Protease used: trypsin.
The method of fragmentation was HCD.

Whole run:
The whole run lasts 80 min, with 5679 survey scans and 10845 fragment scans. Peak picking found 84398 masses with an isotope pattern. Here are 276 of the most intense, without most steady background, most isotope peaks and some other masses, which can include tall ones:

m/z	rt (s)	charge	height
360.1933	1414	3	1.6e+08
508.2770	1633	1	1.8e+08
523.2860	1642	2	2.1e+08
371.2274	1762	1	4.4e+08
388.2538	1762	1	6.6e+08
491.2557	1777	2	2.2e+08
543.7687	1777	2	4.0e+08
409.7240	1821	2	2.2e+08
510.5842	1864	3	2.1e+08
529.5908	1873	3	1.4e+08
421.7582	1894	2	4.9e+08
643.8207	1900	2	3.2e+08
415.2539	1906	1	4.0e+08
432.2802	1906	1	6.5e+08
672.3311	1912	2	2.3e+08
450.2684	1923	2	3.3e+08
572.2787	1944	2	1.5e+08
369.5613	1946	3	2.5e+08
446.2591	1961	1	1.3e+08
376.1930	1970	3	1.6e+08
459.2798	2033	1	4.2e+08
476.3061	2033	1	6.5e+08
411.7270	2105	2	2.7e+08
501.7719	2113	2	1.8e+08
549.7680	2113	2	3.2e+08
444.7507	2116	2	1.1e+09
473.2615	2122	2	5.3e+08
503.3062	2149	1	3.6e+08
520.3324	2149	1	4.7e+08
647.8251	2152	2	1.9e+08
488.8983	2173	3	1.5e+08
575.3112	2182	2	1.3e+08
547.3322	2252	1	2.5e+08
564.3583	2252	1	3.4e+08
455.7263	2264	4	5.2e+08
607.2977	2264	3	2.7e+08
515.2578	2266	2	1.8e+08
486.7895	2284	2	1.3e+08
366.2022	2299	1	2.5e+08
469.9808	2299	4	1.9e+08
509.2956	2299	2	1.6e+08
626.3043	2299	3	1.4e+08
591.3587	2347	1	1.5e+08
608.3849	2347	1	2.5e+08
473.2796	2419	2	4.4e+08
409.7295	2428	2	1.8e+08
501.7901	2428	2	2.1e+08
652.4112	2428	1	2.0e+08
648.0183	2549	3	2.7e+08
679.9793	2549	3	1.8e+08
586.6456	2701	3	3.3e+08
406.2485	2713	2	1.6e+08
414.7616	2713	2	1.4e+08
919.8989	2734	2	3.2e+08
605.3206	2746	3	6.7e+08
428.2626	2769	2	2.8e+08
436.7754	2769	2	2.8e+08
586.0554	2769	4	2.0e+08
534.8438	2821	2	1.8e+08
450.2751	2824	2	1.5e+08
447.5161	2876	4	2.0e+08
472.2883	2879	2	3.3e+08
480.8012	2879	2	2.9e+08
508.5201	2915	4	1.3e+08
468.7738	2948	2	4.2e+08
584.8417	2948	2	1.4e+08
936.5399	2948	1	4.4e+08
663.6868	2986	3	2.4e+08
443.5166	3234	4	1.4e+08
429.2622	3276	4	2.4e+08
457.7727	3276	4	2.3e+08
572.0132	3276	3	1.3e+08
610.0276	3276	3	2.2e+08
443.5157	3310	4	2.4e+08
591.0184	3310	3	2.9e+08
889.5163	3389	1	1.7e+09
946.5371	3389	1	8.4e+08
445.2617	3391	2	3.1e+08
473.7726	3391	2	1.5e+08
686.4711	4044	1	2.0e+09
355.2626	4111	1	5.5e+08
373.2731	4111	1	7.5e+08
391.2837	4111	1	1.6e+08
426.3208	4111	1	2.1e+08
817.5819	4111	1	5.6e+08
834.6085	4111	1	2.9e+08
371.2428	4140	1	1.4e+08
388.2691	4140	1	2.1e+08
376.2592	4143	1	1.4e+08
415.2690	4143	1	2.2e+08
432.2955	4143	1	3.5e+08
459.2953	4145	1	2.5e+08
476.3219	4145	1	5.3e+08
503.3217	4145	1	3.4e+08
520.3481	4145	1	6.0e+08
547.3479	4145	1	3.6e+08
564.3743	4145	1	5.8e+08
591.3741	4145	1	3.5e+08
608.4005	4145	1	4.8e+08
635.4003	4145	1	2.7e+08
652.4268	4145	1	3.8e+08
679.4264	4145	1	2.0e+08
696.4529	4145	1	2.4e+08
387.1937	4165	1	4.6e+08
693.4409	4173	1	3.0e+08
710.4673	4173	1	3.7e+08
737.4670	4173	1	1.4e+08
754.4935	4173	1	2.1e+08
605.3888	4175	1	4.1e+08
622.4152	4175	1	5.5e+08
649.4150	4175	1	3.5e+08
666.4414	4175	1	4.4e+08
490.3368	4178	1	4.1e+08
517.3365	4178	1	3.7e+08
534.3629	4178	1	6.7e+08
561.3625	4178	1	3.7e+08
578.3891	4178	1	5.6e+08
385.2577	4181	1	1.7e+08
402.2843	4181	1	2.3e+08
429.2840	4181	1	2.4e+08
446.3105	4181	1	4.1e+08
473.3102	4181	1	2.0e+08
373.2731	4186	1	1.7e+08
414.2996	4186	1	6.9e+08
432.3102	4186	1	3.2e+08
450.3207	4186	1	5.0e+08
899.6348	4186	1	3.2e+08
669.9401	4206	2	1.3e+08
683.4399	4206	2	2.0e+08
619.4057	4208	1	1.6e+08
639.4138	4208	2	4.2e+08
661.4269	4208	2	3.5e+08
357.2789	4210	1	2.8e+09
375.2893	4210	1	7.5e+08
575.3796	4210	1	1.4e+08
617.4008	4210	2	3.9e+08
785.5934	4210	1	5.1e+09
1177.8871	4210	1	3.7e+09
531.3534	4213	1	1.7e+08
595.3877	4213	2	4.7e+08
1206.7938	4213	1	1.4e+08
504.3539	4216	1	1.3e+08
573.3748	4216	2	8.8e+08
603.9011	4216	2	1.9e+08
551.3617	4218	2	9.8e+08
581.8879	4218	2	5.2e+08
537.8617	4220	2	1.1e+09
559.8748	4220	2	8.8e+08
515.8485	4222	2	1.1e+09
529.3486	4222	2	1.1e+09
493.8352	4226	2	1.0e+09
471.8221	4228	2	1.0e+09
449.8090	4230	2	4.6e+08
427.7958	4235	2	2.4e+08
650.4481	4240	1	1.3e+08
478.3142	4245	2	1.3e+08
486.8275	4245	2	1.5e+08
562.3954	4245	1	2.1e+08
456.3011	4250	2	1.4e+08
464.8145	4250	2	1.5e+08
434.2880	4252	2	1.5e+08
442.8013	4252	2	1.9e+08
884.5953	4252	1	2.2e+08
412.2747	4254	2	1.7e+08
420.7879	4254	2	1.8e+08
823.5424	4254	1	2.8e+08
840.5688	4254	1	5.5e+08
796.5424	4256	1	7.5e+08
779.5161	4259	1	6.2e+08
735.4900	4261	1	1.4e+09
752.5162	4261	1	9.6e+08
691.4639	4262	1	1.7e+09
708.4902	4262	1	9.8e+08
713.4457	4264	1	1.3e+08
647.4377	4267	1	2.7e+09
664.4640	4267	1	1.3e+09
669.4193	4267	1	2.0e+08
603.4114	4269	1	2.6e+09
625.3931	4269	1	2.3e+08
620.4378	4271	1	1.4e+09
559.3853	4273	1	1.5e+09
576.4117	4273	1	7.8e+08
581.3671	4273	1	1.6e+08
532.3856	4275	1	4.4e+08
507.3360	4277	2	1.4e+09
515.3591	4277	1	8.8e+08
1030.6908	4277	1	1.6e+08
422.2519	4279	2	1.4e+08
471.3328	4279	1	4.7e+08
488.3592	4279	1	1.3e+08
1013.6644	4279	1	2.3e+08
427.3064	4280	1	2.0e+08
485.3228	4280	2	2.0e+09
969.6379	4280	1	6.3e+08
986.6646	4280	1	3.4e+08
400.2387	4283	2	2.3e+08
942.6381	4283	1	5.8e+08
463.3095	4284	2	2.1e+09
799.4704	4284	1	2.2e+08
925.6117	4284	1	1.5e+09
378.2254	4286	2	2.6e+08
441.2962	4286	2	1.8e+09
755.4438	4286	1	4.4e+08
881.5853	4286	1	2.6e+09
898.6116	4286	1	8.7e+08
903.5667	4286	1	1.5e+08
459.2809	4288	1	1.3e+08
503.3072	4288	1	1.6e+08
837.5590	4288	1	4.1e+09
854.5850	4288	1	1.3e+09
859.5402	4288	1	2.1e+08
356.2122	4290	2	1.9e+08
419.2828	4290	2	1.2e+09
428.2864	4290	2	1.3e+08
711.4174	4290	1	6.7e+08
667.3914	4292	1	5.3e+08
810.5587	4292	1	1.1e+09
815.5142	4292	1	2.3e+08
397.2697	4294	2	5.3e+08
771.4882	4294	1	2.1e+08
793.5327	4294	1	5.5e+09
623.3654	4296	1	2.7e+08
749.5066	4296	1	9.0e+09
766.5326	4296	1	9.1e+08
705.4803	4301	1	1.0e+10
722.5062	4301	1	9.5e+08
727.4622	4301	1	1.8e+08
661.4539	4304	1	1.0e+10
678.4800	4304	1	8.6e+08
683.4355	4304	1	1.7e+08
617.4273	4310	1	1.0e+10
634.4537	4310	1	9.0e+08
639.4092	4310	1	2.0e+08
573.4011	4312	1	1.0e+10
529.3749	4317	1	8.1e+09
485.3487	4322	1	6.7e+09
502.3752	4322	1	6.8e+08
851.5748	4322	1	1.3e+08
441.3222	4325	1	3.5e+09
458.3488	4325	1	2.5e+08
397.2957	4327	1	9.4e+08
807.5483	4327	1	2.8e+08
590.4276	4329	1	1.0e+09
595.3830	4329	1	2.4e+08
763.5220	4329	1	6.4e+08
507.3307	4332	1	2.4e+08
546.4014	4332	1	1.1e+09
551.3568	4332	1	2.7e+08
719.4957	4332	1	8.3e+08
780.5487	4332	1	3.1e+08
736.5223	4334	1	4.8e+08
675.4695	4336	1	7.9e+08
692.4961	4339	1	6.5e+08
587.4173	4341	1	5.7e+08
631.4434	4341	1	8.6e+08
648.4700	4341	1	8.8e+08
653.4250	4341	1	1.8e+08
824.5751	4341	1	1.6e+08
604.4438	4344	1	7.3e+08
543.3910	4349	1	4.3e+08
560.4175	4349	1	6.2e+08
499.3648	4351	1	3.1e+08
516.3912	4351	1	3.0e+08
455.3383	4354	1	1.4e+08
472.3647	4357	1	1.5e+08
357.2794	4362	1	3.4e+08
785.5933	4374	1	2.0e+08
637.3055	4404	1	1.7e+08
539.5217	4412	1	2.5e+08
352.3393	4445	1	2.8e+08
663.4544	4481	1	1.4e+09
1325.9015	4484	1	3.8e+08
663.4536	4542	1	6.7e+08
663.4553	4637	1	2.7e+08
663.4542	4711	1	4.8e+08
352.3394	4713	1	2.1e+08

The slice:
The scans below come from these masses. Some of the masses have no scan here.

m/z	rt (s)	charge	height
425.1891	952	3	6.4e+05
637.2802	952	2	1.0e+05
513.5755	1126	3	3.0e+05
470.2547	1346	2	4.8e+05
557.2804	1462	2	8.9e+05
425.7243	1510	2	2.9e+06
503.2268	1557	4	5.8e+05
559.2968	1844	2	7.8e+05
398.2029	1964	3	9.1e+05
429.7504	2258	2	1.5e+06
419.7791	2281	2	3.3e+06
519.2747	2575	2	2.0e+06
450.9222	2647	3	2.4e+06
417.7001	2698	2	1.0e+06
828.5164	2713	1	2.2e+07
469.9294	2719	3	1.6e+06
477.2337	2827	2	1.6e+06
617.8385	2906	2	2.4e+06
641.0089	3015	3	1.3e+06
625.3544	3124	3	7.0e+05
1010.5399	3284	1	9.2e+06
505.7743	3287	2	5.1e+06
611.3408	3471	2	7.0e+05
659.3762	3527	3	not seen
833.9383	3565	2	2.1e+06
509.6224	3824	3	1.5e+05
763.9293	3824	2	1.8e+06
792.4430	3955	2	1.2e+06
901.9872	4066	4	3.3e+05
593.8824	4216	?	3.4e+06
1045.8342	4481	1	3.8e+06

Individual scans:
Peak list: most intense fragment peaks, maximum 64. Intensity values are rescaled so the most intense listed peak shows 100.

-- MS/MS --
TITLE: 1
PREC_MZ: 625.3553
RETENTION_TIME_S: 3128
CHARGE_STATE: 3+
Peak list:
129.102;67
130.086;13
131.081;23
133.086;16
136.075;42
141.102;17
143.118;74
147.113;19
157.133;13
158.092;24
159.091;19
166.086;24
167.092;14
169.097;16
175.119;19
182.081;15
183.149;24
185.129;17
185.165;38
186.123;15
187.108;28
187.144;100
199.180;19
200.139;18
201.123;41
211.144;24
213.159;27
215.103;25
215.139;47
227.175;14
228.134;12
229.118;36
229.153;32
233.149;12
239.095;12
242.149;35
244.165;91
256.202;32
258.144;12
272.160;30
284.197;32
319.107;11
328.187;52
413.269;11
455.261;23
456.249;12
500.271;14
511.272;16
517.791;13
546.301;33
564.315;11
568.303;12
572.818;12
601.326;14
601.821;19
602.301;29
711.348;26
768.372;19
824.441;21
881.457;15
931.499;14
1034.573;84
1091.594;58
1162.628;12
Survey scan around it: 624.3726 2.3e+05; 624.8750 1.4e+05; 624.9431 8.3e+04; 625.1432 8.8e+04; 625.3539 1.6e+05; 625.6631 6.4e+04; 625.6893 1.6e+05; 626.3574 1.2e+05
Matched peaks: 175.119 -> y1, 511.272 -> y4, 711.348 -> y6, 824.441 -> y7, 1034.573 -> y9, 517.791 -> y9++, 1162.628 -> y10, 272.160 -> b2, 500.271 -> b4, 158.092 -> y1-NH3, 572.818 -> y10-H2O++, 131.081 -> a1, 244.165 -> a2, 328.187 -> IDV internal
Proposed peptides:
  (cam)-TLIDVLQPLIAEHQAR	low, 40%
  TLID(cam)VLQPLIAEHQAR	very low, 10%
Positional isomers that this scan does not fully resolve.

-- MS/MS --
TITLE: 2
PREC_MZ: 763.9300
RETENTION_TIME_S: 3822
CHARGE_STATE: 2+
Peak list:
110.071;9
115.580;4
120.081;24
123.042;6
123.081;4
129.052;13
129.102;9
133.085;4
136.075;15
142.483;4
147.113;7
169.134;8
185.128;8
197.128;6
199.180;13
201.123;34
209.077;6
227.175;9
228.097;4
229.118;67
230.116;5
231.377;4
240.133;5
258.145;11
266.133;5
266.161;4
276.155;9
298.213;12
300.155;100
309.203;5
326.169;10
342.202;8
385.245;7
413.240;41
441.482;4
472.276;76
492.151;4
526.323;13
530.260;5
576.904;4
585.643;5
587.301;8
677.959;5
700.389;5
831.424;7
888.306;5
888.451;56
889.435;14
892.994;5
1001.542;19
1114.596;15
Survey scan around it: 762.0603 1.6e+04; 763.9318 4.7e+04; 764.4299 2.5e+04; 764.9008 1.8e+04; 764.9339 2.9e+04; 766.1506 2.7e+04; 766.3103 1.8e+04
Matched peaks: 147.113 -> y1, 276.155 -> y2, 472.276 -> y4, 587.301 -> y5, 700.389 -> y6, 831.424 -> y7, 888.451 -> y8, 1001.542 -> y9, 229.118 -> b2, 300.155 -> b3, 413.240 -> b4, 526.323 -> b5, 129.102 -> y1-H2O, 258.145 -> y2-H2O, 201.123 -> a2, 385.245 -> a4, 169.134 -> PV-CO internal, 185.128 -> LA internal, 197.128 -> PV internal, 199.180 -> IL-CO internal, 227.175 -> IL internal, 298.213 -> LAI internal, 326.169 -> LDP internal
Proposed peptides:
  DLAILLGMLDPVEK	very high, 99%

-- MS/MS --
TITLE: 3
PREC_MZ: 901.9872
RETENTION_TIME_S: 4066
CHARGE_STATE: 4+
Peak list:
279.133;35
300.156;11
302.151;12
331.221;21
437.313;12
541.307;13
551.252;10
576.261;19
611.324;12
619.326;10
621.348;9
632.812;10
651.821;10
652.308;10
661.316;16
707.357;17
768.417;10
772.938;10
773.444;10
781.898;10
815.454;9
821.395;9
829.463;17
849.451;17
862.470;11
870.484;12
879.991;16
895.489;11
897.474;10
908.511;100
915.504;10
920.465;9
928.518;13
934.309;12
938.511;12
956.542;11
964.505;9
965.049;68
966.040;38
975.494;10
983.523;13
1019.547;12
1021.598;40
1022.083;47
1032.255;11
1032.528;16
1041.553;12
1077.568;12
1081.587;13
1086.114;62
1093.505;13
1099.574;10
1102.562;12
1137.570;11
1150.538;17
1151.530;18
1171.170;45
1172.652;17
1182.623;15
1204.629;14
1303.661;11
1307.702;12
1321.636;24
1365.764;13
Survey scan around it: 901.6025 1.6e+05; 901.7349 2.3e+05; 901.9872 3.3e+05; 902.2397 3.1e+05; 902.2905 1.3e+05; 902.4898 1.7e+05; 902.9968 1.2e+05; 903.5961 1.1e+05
Matched peaks: 331.221 -> y2, 1204.629 -> y10, 772.938 -> y13++, 829.463 -> y14++, 879.991 -> y15++, 908.511 -> y16++, 965.049 -> y17++, 1021.598 -> y18++, 1086.114 -> y19++, 1171.170 -> y21++, 928.518 -> y26+++, 551.252 -> b5, 707.357 -> b7, 821.395 -> b8, 1093.505 -> b11, 1150.538 -> b12, 956.542 -> y17-NH3++, 651.821 -> b14-H2O++, 652.308 -> b14-NH3++, 897.474 -> parent-NH3++++, 300.156 -> DLA internal, 773.444 -> y13++ 13C
Proposed peptides:
  NDLAHGVNSGQGLGIEIIGTLQLVLC(cam)VLATTDRR isolated at M+1	high, 85%

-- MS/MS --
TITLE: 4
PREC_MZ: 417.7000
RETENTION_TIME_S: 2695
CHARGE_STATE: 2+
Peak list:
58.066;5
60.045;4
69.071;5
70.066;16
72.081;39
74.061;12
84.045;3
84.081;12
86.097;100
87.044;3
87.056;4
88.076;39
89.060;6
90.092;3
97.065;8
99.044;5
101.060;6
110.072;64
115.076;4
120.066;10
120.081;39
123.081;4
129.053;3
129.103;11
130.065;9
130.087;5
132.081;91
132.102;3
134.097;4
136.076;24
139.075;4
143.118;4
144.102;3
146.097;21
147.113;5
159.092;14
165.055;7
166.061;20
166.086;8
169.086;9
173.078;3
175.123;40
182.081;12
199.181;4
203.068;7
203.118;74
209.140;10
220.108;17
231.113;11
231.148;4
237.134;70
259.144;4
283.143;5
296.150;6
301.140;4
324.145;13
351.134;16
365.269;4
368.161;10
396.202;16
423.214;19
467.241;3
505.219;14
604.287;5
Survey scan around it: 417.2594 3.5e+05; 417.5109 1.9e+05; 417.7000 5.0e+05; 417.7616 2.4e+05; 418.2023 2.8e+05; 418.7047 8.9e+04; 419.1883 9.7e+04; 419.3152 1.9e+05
Matched peaks: none made
Proposed peptides: no reliable match

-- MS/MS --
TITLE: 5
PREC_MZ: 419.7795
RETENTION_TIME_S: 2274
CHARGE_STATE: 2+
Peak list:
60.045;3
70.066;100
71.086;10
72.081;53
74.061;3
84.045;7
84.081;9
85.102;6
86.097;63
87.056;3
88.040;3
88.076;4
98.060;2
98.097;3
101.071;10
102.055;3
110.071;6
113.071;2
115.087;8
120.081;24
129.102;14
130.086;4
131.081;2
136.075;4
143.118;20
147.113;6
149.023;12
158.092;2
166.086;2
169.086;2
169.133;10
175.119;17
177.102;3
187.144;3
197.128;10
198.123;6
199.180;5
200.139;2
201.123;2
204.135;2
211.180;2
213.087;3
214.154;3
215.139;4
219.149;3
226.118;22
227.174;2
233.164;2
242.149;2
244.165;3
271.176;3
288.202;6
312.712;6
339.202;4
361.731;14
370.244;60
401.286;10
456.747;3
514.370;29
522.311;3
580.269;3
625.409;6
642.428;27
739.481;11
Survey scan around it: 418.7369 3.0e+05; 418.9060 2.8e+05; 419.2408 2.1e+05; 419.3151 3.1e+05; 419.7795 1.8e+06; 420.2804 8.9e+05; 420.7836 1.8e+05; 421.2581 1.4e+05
Matched peaks: 175.119 -> y1, 288.202 -> y2, 401.286 -> y3, 514.370 -> y4, 642.428 -> y5, 739.481 -> y6, 370.244 -> y6++, 197.128 -> b2, 158.092 -> y1-NH3, 271.176 -> y2-NH3, 361.731 -> y6-NH3++, 169.133 -> a2, 198.123 -> PQ-CO internal, 199.180 -> LI-CO internal, 214.154 -> QL-CO internal, 226.118 -> PQ internal, 227.174 -> LI internal, 242.149 -> QL internal, 339.202 -> PQL internal, 70.066 -> immonium P, 72.081 -> immonium V, 84.045 -> immonium Q-NH3, 86.097 -> immonium L/I, 101.071 -> immonium Q
Proposed peptides:
  VPQLILR	very high, 99%

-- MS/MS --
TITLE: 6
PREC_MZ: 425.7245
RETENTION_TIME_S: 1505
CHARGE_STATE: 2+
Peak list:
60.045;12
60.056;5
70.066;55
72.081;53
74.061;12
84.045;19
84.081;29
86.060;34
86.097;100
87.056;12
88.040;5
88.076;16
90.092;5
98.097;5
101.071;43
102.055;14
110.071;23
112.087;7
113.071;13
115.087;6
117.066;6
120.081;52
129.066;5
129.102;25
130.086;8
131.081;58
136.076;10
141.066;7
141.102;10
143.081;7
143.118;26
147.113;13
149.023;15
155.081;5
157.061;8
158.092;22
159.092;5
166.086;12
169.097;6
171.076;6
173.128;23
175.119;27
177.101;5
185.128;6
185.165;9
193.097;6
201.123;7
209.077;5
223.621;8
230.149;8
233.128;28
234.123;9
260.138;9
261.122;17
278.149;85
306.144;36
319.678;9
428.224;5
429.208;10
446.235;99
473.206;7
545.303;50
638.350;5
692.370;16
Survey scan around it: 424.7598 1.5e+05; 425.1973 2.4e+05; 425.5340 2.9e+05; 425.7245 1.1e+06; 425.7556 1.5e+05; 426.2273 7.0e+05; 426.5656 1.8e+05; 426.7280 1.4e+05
Matched peaks: 175.119 -> y1, 446.235 -> y4, 223.621 -> y4++, 545.303 -> y5, 692.370 -> y6, 306.144 -> b2, 158.092 -> y1-NH3, 428.224 -> y4-H2O, 429.208 -> y4-NH3, 131.081 -> a1, 278.149 -> a2, 60.045 -> immonium S, 70.066 -> immonium P, 72.081 -> immonium V, 74.061 -> immonium T, 112.087 -> immonium R-NH3, 120.081 -> immonium F
Proposed peptides:
  (cam)-TFVPSSR	moderate, 80%

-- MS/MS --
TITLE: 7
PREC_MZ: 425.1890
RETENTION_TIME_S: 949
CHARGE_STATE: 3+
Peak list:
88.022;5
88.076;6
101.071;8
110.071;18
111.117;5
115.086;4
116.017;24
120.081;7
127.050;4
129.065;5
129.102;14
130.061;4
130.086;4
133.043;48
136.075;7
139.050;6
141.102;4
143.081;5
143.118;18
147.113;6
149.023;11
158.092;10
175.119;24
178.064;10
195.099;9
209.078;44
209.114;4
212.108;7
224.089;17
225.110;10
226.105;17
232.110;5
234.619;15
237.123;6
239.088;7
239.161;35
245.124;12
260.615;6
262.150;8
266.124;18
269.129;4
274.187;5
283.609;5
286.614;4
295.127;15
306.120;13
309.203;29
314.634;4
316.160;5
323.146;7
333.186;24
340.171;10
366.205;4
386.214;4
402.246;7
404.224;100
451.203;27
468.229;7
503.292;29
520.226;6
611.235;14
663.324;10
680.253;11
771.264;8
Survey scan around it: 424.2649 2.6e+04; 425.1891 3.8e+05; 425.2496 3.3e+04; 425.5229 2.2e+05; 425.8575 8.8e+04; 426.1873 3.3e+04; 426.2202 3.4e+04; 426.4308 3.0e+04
Matched peaks: 175.119 -> y1, 262.150 -> y2, 333.186 -> y3, 404.224 -> y4, 503.292 -> y5, 663.324 -> y6, 266.124 -> b2, 323.146 -> b3, 451.203 -> b4, 226.105 -> b4++, 611.235 -> b5, 306.120 -> b5++, 771.264 -> b6, 158.092 -> y1-NH3, 245.124 -> y2-NH3, 316.160 -> y3-NH3, 386.214 -> y4-H2O, 115.086 -> AA-CO internal, 143.081 -> AA internal, 101.071 -> immonium Q, 110.071 -> immonium H, 133.043 -> immonium C(cam)
Proposed peptides:
  HQGQC(cam)C(cam)VAASR	very high, 99%

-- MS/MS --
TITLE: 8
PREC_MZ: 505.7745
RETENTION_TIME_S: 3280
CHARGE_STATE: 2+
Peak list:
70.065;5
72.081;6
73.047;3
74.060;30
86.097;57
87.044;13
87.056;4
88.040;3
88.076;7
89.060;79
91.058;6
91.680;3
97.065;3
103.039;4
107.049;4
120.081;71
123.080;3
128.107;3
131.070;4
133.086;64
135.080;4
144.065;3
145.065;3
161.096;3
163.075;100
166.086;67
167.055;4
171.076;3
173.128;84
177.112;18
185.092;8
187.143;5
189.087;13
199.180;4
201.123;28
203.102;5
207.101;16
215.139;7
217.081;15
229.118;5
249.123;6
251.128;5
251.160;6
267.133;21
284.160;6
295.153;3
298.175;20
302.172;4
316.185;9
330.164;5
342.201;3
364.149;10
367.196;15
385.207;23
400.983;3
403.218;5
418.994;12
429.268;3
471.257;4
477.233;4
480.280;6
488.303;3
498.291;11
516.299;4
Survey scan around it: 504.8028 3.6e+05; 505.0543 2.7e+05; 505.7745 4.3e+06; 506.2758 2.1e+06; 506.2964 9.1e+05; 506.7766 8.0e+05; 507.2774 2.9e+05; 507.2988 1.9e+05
Matched peaks: 166.086 -> y1, 267.133 -> y2, 201.123 -> b2, 302.172 -> b3, 403.218 -> b4, 516.299 -> b5, 249.123 -> y2-H2O, 364.149 -> y3-H2O, 477.233 -> y4-H2O, 284.160 -> b3-H2O, 385.207 -> b4-H2O, 498.291 -> b5-H2O, 173.128 -> a2, 488.303 -> a5, 185.092 -> TT-H2O internal, 187.143 -> IT-CO internal, 189.087 -> DT-CO internal, 203.102 -> TT internal, 215.139 -> IT internal, 217.081 -> DT internal, 229.118 -> ID internal, 298.175 -> ITT-H2O internal, 316.185 -> ITT internal, 330.164 -> IDT internal, 342.201 -> IID internal, 429.268 -> ITTI internal, 74.060 -> immonium T, 86.097 -> immonium L/I, 88.040 -> immonium D, 120.081 -> immonium F
Proposed peptides:
  SITTIIDTF	very high, 99%

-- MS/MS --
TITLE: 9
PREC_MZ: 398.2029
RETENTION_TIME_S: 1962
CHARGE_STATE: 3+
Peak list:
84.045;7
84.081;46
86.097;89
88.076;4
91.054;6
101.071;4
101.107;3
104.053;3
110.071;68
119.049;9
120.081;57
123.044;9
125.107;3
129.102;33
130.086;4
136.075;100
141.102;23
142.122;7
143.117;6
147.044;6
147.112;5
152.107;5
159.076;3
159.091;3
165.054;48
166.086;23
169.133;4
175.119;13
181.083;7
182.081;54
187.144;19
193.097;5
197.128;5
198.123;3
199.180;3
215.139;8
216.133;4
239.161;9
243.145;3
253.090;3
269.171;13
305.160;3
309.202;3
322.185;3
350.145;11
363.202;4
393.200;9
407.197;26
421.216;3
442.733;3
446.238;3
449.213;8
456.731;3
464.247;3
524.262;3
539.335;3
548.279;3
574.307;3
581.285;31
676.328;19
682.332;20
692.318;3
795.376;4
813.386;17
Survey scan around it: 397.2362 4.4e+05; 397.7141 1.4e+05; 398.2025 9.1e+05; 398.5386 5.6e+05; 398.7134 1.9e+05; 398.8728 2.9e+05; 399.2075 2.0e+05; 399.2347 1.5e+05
Matched peaks: 182.081 -> y1, 216.133 -> b2, 363.202 -> b3, 464.247 -> b4, 676.328 -> b6, 813.386 -> b7, 407.197 -> b7++, 456.731 -> b8++, 198.123 -> b2-H2O, 446.238 -> b4-H2O, 795.376 -> b7-H2O, 101.107 -> a1, 253.090 -> DH internal, 350.145 -> PDH internal, 449.213 -> PDHV internal, 548.279 -> PDHVV internal, 84.081 -> immonium K-NH3, 110.071 -> immonium H, 120.081 -> immonium F, 136.075 -> immonium Y
Proposed peptides:
  KSFTPDHVVY	very high, 99%

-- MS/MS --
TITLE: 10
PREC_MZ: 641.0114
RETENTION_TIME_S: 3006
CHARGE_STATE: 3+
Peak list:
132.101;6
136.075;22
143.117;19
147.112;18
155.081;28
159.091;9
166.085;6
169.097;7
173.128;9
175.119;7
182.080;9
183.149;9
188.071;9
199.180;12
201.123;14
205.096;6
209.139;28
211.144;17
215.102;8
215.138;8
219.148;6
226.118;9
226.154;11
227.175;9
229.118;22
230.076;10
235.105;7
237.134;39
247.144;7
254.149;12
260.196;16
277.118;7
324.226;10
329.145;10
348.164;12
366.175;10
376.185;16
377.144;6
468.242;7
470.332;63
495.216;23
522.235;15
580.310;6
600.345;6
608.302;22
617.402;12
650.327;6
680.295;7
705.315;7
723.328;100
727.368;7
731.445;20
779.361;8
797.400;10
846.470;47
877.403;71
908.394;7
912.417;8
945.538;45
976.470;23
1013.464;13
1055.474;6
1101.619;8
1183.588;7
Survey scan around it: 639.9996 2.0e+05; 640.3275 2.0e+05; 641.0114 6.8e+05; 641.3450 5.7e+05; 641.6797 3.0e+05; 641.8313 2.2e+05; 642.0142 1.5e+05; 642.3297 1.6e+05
Matched peaks: 147.112 -> y1, 260.196 -> y2, 470.332 -> y4, 617.402 -> y5, 731.445 -> y6, 846.470 -> y7, 945.538 -> y8, 1101.619 -> y10, 237.134 -> b2, 366.175 -> b3, 495.216 -> b4, 608.302 -> b5, 723.328 -> b6, 877.403 -> b8, 976.470 -> b9, 348.164 -> b3-H2O, 705.315 -> b6-H2O, 209.139 -> a2, 580.310 -> a5, 155.081 -> PG internal, 183.149 -> PL-CO internal, 199.180 -> LL-CO internal, 201.123 -> VE-CO internal, 211.144 -> PL internal, 215.102 -> VD internal, 227.175 -> LL internal, 229.118 -> VE internal, 230.076 -> DN internal, 254.149 -> PGV internal, 324.226 -> PLL internal, 329.145 -> VDN internal, 377.144 -> DNF internal, 468.242 -> PGVVD internal
Proposed peptides:
  HVEELDPGVVDNFPLLK	high, 90%

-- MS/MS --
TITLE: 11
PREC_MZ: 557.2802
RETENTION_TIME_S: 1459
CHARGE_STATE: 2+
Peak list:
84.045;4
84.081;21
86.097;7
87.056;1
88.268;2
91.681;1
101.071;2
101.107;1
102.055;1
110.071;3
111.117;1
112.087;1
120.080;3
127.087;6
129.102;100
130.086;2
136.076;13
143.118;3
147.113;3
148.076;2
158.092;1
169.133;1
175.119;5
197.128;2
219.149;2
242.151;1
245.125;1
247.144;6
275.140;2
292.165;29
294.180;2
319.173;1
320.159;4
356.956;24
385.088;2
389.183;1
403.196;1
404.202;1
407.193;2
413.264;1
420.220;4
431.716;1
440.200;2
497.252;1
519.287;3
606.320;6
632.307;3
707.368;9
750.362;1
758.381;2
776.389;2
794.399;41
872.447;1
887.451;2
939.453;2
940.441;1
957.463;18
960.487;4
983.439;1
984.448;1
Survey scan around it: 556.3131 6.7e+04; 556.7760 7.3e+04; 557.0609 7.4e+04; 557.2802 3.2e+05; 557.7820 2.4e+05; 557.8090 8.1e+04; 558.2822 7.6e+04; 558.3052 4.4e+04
Matched peaks: 175.119 -> y1, 319.173 -> y3, 420.220 -> y4, 519.287 -> y5, 606.320 -> y6, 707.368 -> y7, 794.399 -> y8, 957.463 -> y9, 320.159 -> b2, 407.193 -> b3, 158.092 -> y1-NH3, 245.125 -> y2-NH3, 403.196 -> y4-NH3, 776.389 -> y8-H2O, 940.441 -> y9-NH3, 389.183 -> b3-H2O, 129.102 -> a1, 292.165 -> a2, 112.087 -> immonium R-NH3, 136.076 -> immonium Y
Proposed peptides:
  (cam)-VYSTSVTGSR	high, 85%

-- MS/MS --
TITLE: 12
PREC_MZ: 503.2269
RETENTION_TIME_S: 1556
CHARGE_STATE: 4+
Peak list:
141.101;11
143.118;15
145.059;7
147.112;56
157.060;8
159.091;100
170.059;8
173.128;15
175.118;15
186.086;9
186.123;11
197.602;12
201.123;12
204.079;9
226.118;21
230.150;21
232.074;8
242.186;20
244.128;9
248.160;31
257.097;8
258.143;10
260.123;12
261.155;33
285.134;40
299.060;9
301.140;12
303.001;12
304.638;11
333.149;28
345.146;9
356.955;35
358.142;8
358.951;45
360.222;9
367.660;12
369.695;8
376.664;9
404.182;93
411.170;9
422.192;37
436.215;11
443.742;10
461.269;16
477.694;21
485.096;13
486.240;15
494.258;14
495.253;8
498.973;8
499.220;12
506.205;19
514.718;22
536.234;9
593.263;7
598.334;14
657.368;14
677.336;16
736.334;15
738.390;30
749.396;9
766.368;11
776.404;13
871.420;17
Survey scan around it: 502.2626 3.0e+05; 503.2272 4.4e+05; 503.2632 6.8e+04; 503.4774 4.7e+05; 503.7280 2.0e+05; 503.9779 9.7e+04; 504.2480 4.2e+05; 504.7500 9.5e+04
Matched peaks: 147.112 -> y1, 261.155 -> y2, 360.222 -> y3, 461.269 -> y4, 598.334 -> y5, 871.420 -> y8, 436.215 -> y8++, 285.134 -> b2, 422.192 -> b3, 304.638 -> b4++, 333.149 -> b5++, 376.664 -> b6++, 477.694 -> b8++, 506.205 -> b9++, 244.128 -> y2-NH3, 404.182 -> b3-H2O, 367.660 -> b6-H2O++, 498.973 -> parent-NH3++++, 145.059 -> GS internal, 173.128 -> TV-CO internal, 186.086 -> GQ internal, 201.123 -> TV internal, 159.091 -> immonium W, 499.220 -> parent-NH3++++ 13C
Proposed peptides:
  HFHWGSSDGQGSEHTVNK	very high, 99%

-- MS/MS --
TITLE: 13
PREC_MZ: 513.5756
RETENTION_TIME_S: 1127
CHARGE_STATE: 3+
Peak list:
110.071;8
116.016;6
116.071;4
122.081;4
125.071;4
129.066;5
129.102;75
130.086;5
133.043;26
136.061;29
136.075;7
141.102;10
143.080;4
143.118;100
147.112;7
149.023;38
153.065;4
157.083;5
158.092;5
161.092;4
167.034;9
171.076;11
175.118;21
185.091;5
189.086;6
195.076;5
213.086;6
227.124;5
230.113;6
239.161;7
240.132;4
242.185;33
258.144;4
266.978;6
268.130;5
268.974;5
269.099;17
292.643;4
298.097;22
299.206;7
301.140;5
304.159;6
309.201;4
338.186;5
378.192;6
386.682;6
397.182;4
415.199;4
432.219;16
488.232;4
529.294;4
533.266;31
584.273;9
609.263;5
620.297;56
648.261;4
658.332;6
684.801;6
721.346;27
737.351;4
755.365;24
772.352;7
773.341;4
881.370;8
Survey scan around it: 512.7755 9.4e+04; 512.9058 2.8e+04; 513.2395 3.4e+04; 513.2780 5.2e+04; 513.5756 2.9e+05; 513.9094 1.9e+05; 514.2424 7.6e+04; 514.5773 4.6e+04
Matched peaks: 175.118 -> y1, 304.159 -> y2, 432.219 -> y3, 533.266 -> y4, 620.297 -> y5, 721.346 -> y6, 881.370 -> y7, 684.801 -> y11++, 299.206 -> b2, 529.294 -> b4, 658.332 -> b5, 158.092 -> y1-NH3, 415.199 -> y3-NH3, 141.102 -> b2-H2O++, 143.118 -> a1, 488.232 -> KETE internal, 133.043 -> immonium C(cam)
Proposed peptides:
  (cam)-IKETEC(cam)TSTQER	moderate, 80%

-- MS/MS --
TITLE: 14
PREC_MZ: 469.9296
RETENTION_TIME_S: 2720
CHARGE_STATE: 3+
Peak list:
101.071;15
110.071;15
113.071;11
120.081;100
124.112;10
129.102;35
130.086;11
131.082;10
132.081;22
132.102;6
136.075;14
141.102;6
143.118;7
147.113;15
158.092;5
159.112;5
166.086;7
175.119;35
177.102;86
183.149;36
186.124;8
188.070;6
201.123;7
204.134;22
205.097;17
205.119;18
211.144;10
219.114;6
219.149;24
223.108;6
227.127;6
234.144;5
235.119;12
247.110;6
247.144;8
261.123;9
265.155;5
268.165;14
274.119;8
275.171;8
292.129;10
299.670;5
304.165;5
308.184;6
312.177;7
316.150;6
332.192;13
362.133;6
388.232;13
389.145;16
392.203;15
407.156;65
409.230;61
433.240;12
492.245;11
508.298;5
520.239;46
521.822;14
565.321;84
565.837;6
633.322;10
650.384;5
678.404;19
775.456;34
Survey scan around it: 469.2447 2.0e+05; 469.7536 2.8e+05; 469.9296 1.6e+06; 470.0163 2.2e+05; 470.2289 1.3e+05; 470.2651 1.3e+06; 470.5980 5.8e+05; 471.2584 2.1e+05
Matched peaks: 175.119 -> y1, 312.177 -> y2, 409.230 -> y3, 205.119 -> y3++, 508.298 -> y4, 565.321 -> y5, 678.404 -> y6, 775.456 -> y7, 388.232 -> y7++, 205.097 -> b1, 292.129 -> b2, 407.156 -> b3, 520.239 -> b4, 633.322 -> b5, 158.092 -> y1-NH3, 392.203 -> y3-NH3, 274.119 -> b2-H2O, 389.145 -> b3-H2O, 177.102 -> a1, 492.245 -> a4, 183.149 -> IP-CO internal, 211.144 -> IP internal, 235.119 -> PH internal, 268.165 -> PIG internal, 316.150 -> SDL internal, 110.071 -> immonium H, 120.081 -> immonium F
Proposed peptides:
  (cam)-FSDLIPIGVPHR	high, 90%

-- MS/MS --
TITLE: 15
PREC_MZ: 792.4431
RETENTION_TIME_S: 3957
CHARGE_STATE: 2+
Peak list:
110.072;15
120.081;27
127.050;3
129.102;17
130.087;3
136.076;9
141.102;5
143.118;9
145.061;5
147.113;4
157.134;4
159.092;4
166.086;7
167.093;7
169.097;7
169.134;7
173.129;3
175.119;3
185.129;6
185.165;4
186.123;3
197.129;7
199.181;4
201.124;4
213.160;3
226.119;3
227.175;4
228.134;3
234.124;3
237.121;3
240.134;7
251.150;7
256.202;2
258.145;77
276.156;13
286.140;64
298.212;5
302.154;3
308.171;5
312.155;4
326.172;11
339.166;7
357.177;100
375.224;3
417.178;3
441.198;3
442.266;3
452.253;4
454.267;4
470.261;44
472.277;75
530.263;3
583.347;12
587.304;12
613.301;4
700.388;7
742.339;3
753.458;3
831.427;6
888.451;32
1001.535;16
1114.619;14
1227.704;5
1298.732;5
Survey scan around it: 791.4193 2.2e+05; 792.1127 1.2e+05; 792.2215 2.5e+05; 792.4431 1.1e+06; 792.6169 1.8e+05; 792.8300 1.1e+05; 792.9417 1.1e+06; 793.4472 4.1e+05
Relative to scan 2, this peptide measures about 57.03 Da heavier. The peaks in common include scan 2's y1, y2, y4, y5, y6, y7, y8 and y9. Moved by the same mass: scan 2's b2 to 286.140, b3 to 357.177, b4 to 470.261, b5 to 583.347.
Matched peaks: 147.113 -> y1, 276.156 -> y2, 375.224 -> y3, 472.277 -> y4, 587.304 -> y5, 700.388 -> y6, 831.427 -> y7, 888.451 -> y8, 1001.535 -> y9, 1114.619 -> y10, 1227.704 -> y11, 1298.732 -> y12, 286.140 -> b2, 357.177 -> b3, 470.261 -> b4, 583.347 -> b5, 753.458 -> b7, 129.102 -> y1-H2O, 130.087 -> y1-NH3, 454.267 -> y4-H2O, 339.166 -> b3-H2O, 452.253 -> b4-H2O, 145.061 -> a1, 258.145 -> a2, 442.266 -> a4, 157.134 -> LA-CO internal, 169.134 -> PV-CO internal, 185.129 -> LA internal, 197.129 -> PV internal, 199.181 -> IL-CO internal, 227.175 -> IL internal, 298.212 -> LAI internal, 302.154 -> LGM internal, 312.155 -> DPV internal, 326.172 -> LDP internal, 417.178 -> GMLD internal, 441.198 -> DPVE internal
Proposed peptides:
  (cam)-DLAILLGMLDPVEK	moderate, 75%

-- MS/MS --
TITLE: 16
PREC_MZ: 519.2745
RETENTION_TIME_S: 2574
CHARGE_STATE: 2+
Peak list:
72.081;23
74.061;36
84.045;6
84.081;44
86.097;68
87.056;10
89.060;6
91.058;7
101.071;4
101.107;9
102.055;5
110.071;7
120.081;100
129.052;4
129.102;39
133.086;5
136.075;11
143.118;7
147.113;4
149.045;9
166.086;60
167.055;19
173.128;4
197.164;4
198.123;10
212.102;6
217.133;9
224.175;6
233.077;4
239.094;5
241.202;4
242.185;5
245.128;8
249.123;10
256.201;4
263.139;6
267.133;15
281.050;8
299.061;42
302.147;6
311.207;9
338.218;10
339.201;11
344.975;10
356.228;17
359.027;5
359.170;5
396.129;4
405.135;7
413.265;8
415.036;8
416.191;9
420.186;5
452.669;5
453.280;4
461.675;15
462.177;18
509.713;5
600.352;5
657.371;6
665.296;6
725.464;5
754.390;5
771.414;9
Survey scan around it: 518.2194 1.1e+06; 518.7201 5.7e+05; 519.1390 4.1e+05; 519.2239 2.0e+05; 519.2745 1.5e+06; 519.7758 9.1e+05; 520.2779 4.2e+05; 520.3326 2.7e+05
Matched peaks: 166.086 -> y1, 267.133 -> y2, 242.185 -> b2, 356.228 -> b3, 453.280 -> b4, 600.352 -> b5, 657.371 -> b6, 771.414 -> b7, 249.123 -> y2-H2O, 420.186 -> y4-H2O, 665.296 -> y6-NH3, 224.175 -> b2-H2O, 338.218 -> b3-H2O, 339.201 -> b3-NH3, 754.390 -> b7-NH3, 101.107 -> a1, 212.102 -> NP internal, 217.133 -> PF-CO internal, 245.128 -> PF internal, 302.147 -> PFG internal, 359.170 -> NPF internal, 416.191 -> NPFG internal, 74.061 -> immonium T, 84.081 -> immonium K-NH3, 86.097 -> immonium L/I, 87.056 -> immonium N, 120.081 -> immonium F
Proposed peptides:
  KLNPFGNTF	very high, 99%

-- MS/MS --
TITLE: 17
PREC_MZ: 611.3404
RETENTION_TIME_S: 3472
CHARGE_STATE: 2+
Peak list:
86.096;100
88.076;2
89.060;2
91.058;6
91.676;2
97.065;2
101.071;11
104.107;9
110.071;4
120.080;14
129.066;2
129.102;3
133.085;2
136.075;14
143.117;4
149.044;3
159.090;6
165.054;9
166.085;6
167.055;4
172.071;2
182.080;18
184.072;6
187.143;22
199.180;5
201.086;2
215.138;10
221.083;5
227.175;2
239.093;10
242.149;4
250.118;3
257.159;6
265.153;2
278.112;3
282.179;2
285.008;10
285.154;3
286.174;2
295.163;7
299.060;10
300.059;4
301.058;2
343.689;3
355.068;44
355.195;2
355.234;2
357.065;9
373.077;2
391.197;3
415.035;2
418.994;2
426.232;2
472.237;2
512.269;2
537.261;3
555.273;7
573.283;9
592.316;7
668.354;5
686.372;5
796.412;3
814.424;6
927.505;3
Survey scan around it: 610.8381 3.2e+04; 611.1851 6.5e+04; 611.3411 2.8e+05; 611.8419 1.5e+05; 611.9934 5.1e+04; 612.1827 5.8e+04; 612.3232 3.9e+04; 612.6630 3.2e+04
Matched peaks: 182.080 -> y1, 295.163 -> y2, 215.138 -> b2, 286.174 -> b3, 573.283 -> b6, 686.372 -> b7, 814.424 -> b8, 927.505 -> b9, 555.273 -> b6-H2O, 668.354 -> b7-H2O, 796.412 -> b8-H2O, 187.143 -> a2, 199.180 -> LL-CO internal, 201.086 -> AE internal, 227.175 -> LL internal, 242.149 -> LQ internal, 355.234 -> LQL internal, 86.096 -> immonium L/I, 101.071 -> immonium Q, 136.075 -> immonium Y
Proposed peptides:
  TLAESALQLLY	very high, 99%

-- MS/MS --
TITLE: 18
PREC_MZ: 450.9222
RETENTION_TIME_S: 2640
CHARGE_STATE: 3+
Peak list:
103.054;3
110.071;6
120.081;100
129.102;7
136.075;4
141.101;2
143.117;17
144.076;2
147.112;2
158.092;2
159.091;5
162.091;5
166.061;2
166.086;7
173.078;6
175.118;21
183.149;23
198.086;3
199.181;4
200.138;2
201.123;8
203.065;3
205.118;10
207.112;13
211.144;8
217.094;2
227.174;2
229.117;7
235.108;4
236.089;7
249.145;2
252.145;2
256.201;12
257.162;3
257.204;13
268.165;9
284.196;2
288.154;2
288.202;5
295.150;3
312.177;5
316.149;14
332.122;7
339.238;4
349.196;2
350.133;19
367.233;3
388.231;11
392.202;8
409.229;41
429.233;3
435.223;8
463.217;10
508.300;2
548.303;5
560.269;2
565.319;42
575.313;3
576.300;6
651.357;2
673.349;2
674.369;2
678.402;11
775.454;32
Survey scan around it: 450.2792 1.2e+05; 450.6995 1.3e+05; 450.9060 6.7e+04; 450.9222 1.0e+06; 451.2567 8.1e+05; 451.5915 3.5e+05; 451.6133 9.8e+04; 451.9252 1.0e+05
Compared with scan 14, the neutral mass is about 57.02 Da lighter. Recurring here: scan 14's y2, y3, y3++, y4, y5, y6, y7 and y7++. Shifted by that mass: scan 14's b2 to 235.108, b3 to 350.133, b4 to 463.217, b5 to 576.300.
Matched peaks: 175.118 -> y1, 312.177 -> y2, 409.229 -> y3, 205.118 -> y3++, 508.300 -> y4, 565.319 -> y5, 678.402 -> y6, 775.454 -> y7, 388.231 -> y7++, 235.108 -> b2, 350.133 -> b3, 463.217 -> b4, 576.300 -> b5, 673.349 -> b6, 158.092 -> y1-NH3, 295.150 -> y2-NH3, 392.202 -> y3-NH3, 217.094 -> b2-H2O, 332.122 -> b3-H2O, 207.112 -> a2, 435.223 -> a4, 548.303 -> a5, 183.149 -> IP-CO internal, 199.181 -> LI-CO internal, 201.123 -> DL-CO internal, 203.065 -> SD internal, 211.144 -> IP internal, 227.174 -> LI internal, 229.117 -> DL internal, 268.165 -> PIG internal, 316.149 -> SDL internal, 367.233 -> PIGV internal, 429.233 -> SDLI internal, 110.071 -> immonium H, 120.081 -> immonium F
Proposed peptides:
  FSDLIPIGVPHR	very high, 99%

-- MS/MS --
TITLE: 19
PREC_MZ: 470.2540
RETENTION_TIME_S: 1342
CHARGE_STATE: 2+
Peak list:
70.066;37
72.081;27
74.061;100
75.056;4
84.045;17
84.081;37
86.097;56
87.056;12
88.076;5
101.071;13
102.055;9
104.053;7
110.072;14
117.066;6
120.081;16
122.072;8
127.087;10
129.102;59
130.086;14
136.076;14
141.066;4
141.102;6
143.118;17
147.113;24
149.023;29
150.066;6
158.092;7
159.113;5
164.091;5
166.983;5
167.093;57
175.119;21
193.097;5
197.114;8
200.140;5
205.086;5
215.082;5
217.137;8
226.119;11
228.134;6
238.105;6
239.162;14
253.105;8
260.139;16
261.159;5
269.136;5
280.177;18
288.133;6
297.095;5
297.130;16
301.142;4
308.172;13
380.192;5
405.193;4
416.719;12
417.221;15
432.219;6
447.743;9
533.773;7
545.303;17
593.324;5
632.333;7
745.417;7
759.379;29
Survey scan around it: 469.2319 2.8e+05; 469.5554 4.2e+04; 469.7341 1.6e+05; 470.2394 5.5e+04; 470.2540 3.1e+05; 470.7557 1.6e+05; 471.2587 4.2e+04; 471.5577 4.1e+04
Matched peaks: 147.113 -> y1, 261.159 -> y2, 632.333 -> y6, 745.417 -> y7, 308.172 -> b2, 129.102 -> y1-H2O, 130.086 -> y1-NH3, 405.193 -> b3-NH3, 167.093 -> a1, 280.177 -> a2, 84.081 -> immonium K-NH3, 86.097 -> immonium L/I, 87.056 -> immonium N, 110.072 -> immonium H
Proposed peptides:
  (cam)-HLNLSGNK	very low, 35%
  H(cam)LNLSGNK	very low, 10%
Positional isomers that this scan does not fully resolve.

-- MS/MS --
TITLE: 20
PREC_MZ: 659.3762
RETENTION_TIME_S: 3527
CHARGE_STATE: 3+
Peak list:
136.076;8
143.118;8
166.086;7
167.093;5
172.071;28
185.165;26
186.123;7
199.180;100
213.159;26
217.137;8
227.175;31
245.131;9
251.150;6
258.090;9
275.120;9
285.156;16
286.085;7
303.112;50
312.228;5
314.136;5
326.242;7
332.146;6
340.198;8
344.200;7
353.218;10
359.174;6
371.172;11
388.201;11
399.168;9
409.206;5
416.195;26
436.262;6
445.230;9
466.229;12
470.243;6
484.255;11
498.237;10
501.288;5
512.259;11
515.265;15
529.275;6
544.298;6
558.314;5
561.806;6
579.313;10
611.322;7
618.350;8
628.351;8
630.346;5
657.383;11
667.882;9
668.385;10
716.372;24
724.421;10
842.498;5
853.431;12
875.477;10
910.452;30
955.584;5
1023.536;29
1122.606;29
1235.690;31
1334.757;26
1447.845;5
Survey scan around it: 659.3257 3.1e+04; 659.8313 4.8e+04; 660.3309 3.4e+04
Matched peaks: 166.086 -> y1, 409.206 -> y3, 466.229 -> y4, 579.313 -> y5, 716.372 -> y6, 853.431 -> y7, 910.452 -> y8, 1023.536 -> y9, 1122.606 -> y10, 561.806 -> y10++, 1235.690 -> y11, 618.350 -> y11++, 1334.757 -> y12, 667.882 -> y12++, 1447.845 -> y13, 724.421 -> y13++, 875.477 -> y16++, 227.175 -> b2, 529.275 -> b5, 199.180 -> a2, 501.288 -> a5, 172.071 -> GN internal, 185.165 -> IV-CO internal, 186.123 -> GK internal, 213.159 -> IV internal, 217.137 -> MI-CO internal, 245.131 -> MI internal, 251.150 -> HL internal, 285.156 -> LGN internal, 303.112 -> GNM internal, 312.228 -> VIV internal, 326.242 -> IVI internal, 332.146 -> GHH internal, 344.200 -> MIV internal, 359.174 -> NMI internal, 416.195 -> LGNM internal, 445.230 -> LGHH internal, 668.385 -> y12++ 13C
Proposed peptides:
  LLGNMIVIVLGHHLGKDF	very high, 99%

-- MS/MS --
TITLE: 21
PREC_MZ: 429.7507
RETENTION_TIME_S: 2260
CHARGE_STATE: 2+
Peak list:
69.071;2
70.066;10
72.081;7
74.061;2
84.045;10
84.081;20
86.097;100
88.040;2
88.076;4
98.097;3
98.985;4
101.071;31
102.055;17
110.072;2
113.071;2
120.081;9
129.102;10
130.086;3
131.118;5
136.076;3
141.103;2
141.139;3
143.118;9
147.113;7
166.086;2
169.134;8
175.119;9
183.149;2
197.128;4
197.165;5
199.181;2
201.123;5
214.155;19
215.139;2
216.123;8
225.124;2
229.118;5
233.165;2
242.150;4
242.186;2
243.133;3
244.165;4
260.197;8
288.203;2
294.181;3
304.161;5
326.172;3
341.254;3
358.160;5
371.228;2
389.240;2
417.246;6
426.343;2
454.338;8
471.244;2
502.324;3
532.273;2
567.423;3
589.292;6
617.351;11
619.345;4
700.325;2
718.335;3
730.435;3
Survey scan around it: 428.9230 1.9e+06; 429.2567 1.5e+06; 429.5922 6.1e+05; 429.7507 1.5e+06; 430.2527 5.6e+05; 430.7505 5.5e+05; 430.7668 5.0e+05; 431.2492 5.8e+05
Matched peaks: 147.113 -> y1, 260.197 -> y2, 389.240 -> y3, 502.324 -> y4, 617.351 -> y5, 730.435 -> y6, 242.150 -> b2, 129.102 -> y1-H2O, 130.086 -> y1-NH3, 242.186 -> y2-H2O, 371.228 -> y3-H2O, 101.071 -> a1, 214.155 -> a2, 201.123 -> LD-CO internal, 215.139 -> LE-CO internal, 225.124 -> LE-H2O internal, 229.118 -> LD internal, 243.133 -> LE internal, 358.160 -> DLE internal, 471.244 -> LDLE internal, 84.045 -> immonium E-H2O, 84.081 -> immonium K-NH3, 86.097 -> immonium L/I, 88.040 -> immonium D, 102.055 -> immonium E
Proposed peptides:
  (cam)-ALDLELK	moderate, 65%

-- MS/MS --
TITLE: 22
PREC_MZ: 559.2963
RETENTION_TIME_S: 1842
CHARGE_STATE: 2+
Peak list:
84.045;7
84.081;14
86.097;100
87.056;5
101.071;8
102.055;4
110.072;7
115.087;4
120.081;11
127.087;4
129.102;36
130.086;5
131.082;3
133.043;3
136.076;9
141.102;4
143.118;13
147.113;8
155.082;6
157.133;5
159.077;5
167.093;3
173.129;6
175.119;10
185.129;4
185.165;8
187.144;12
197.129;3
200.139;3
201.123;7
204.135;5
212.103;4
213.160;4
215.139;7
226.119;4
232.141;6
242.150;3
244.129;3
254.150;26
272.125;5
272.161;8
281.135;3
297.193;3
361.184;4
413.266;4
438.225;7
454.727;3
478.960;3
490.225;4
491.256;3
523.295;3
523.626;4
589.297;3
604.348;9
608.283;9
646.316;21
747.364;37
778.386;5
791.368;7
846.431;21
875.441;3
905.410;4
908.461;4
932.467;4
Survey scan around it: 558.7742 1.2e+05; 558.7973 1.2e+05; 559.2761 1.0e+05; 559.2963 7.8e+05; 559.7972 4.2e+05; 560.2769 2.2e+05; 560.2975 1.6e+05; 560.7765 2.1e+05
Matched peaks: 175.119 -> y1, 232.141 -> y2, 361.184 -> y3, 490.225 -> y4, 589.297 -> y5, 646.316 -> y6, 747.364 -> y7, 846.431 -> y8, 159.077 -> b2, 272.161 -> b3, 254.150 -> b3-H2O, 131.082 -> a2, 173.129 -> SI-CO internal, 185.165 -> IV-CO internal, 201.123 -> SI internal, 213.160 -> IV internal, 84.045 -> immonium E-H2O, 86.097 -> immonium L/I, 102.055 -> immonium E
Proposed peptides:
  ASIVTGVEEGR	very high, 99%

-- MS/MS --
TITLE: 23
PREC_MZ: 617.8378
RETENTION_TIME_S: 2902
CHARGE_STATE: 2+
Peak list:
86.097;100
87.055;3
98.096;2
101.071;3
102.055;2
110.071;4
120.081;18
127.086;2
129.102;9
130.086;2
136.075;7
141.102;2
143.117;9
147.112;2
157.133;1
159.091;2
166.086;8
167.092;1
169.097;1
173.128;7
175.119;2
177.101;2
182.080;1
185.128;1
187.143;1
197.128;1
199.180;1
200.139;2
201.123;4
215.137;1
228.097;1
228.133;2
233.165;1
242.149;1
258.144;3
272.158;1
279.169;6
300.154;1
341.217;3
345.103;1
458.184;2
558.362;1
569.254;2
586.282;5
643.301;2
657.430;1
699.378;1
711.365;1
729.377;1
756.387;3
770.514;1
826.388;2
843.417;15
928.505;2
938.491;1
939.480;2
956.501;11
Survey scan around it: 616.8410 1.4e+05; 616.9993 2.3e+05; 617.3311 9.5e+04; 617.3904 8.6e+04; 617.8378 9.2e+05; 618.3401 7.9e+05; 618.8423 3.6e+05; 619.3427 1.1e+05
Matched peaks: 166.086 -> y1, 279.169 -> y2, 201.123 -> b2, 258.144 -> b3, 729.377 -> b7, 843.417 -> b8, 956.501 -> b9, 711.365 -> b7-H2O, 826.388 -> b8-NH3, 938.491 -> b9-H2O, 939.480 -> b9-NH3, 173.128 -> a2, 928.505 -> a9, 200.139 -> NI-CO internal, 228.133 -> NI internal, 341.217 -> NII internal, 345.103 -> DDN internal, 458.184 -> DDNI internal, 86.097 -> immonium L/I, 87.055 -> immonium N, 120.081 -> immonium F
Proposed peptides:
  SLGLKDDNIIF	very high, 99%

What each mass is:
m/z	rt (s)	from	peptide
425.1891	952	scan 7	HQGQC(cam)C(cam)VAASR
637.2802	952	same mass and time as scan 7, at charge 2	HQGQC(cam)C(cam)VAASR
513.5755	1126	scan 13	(cam)-IKETEC(cam)TSTQER (uncertain)
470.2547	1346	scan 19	(cam)-HLNLSGNK (only a guess)
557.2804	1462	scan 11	(cam)-VYSTSVTGSR
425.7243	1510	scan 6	(cam)-TFVPSSR (uncertain)
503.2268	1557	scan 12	HFHWGSSDGQGSEHTVNK
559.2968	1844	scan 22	ASIVTGVEEGR
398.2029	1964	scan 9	KSFTPDHVVY
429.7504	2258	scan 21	(cam)-ALDLELK (uncertain)
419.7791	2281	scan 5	VPQLILR
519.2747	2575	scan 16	KLNPFGNTF
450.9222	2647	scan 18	FSDLIPIGVPHR
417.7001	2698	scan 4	unknown
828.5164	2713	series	likely a PEG-type polymer or detergent, in a series 44.026 Da apart in neutral mass
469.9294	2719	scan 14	(cam)-FSDLIPIGVPHR
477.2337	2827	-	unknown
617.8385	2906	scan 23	SLGLKDDNIIF
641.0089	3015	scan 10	HVEELDPGVVDNFPLLK
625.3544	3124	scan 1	(cam)-TLIDVLQPLIAEHQAR (only a guess)
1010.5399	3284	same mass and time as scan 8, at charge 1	SITTIIDTF
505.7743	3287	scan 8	SITTIIDTF
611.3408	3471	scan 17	TLAESALQLLY
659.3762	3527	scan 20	LLGNMIVIVLGHHLGKDF
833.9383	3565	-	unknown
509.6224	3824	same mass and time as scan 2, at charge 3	DLAILLGMLDPVEK
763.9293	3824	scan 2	DLAILLGMLDPVEK
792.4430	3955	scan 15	(cam)-DLAILLGMLDPVEK (uncertain)
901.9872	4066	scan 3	NDLAHGVNSGQGLGIEIIGTLQLVLC(cam)VLATTDRR isolated at M+1
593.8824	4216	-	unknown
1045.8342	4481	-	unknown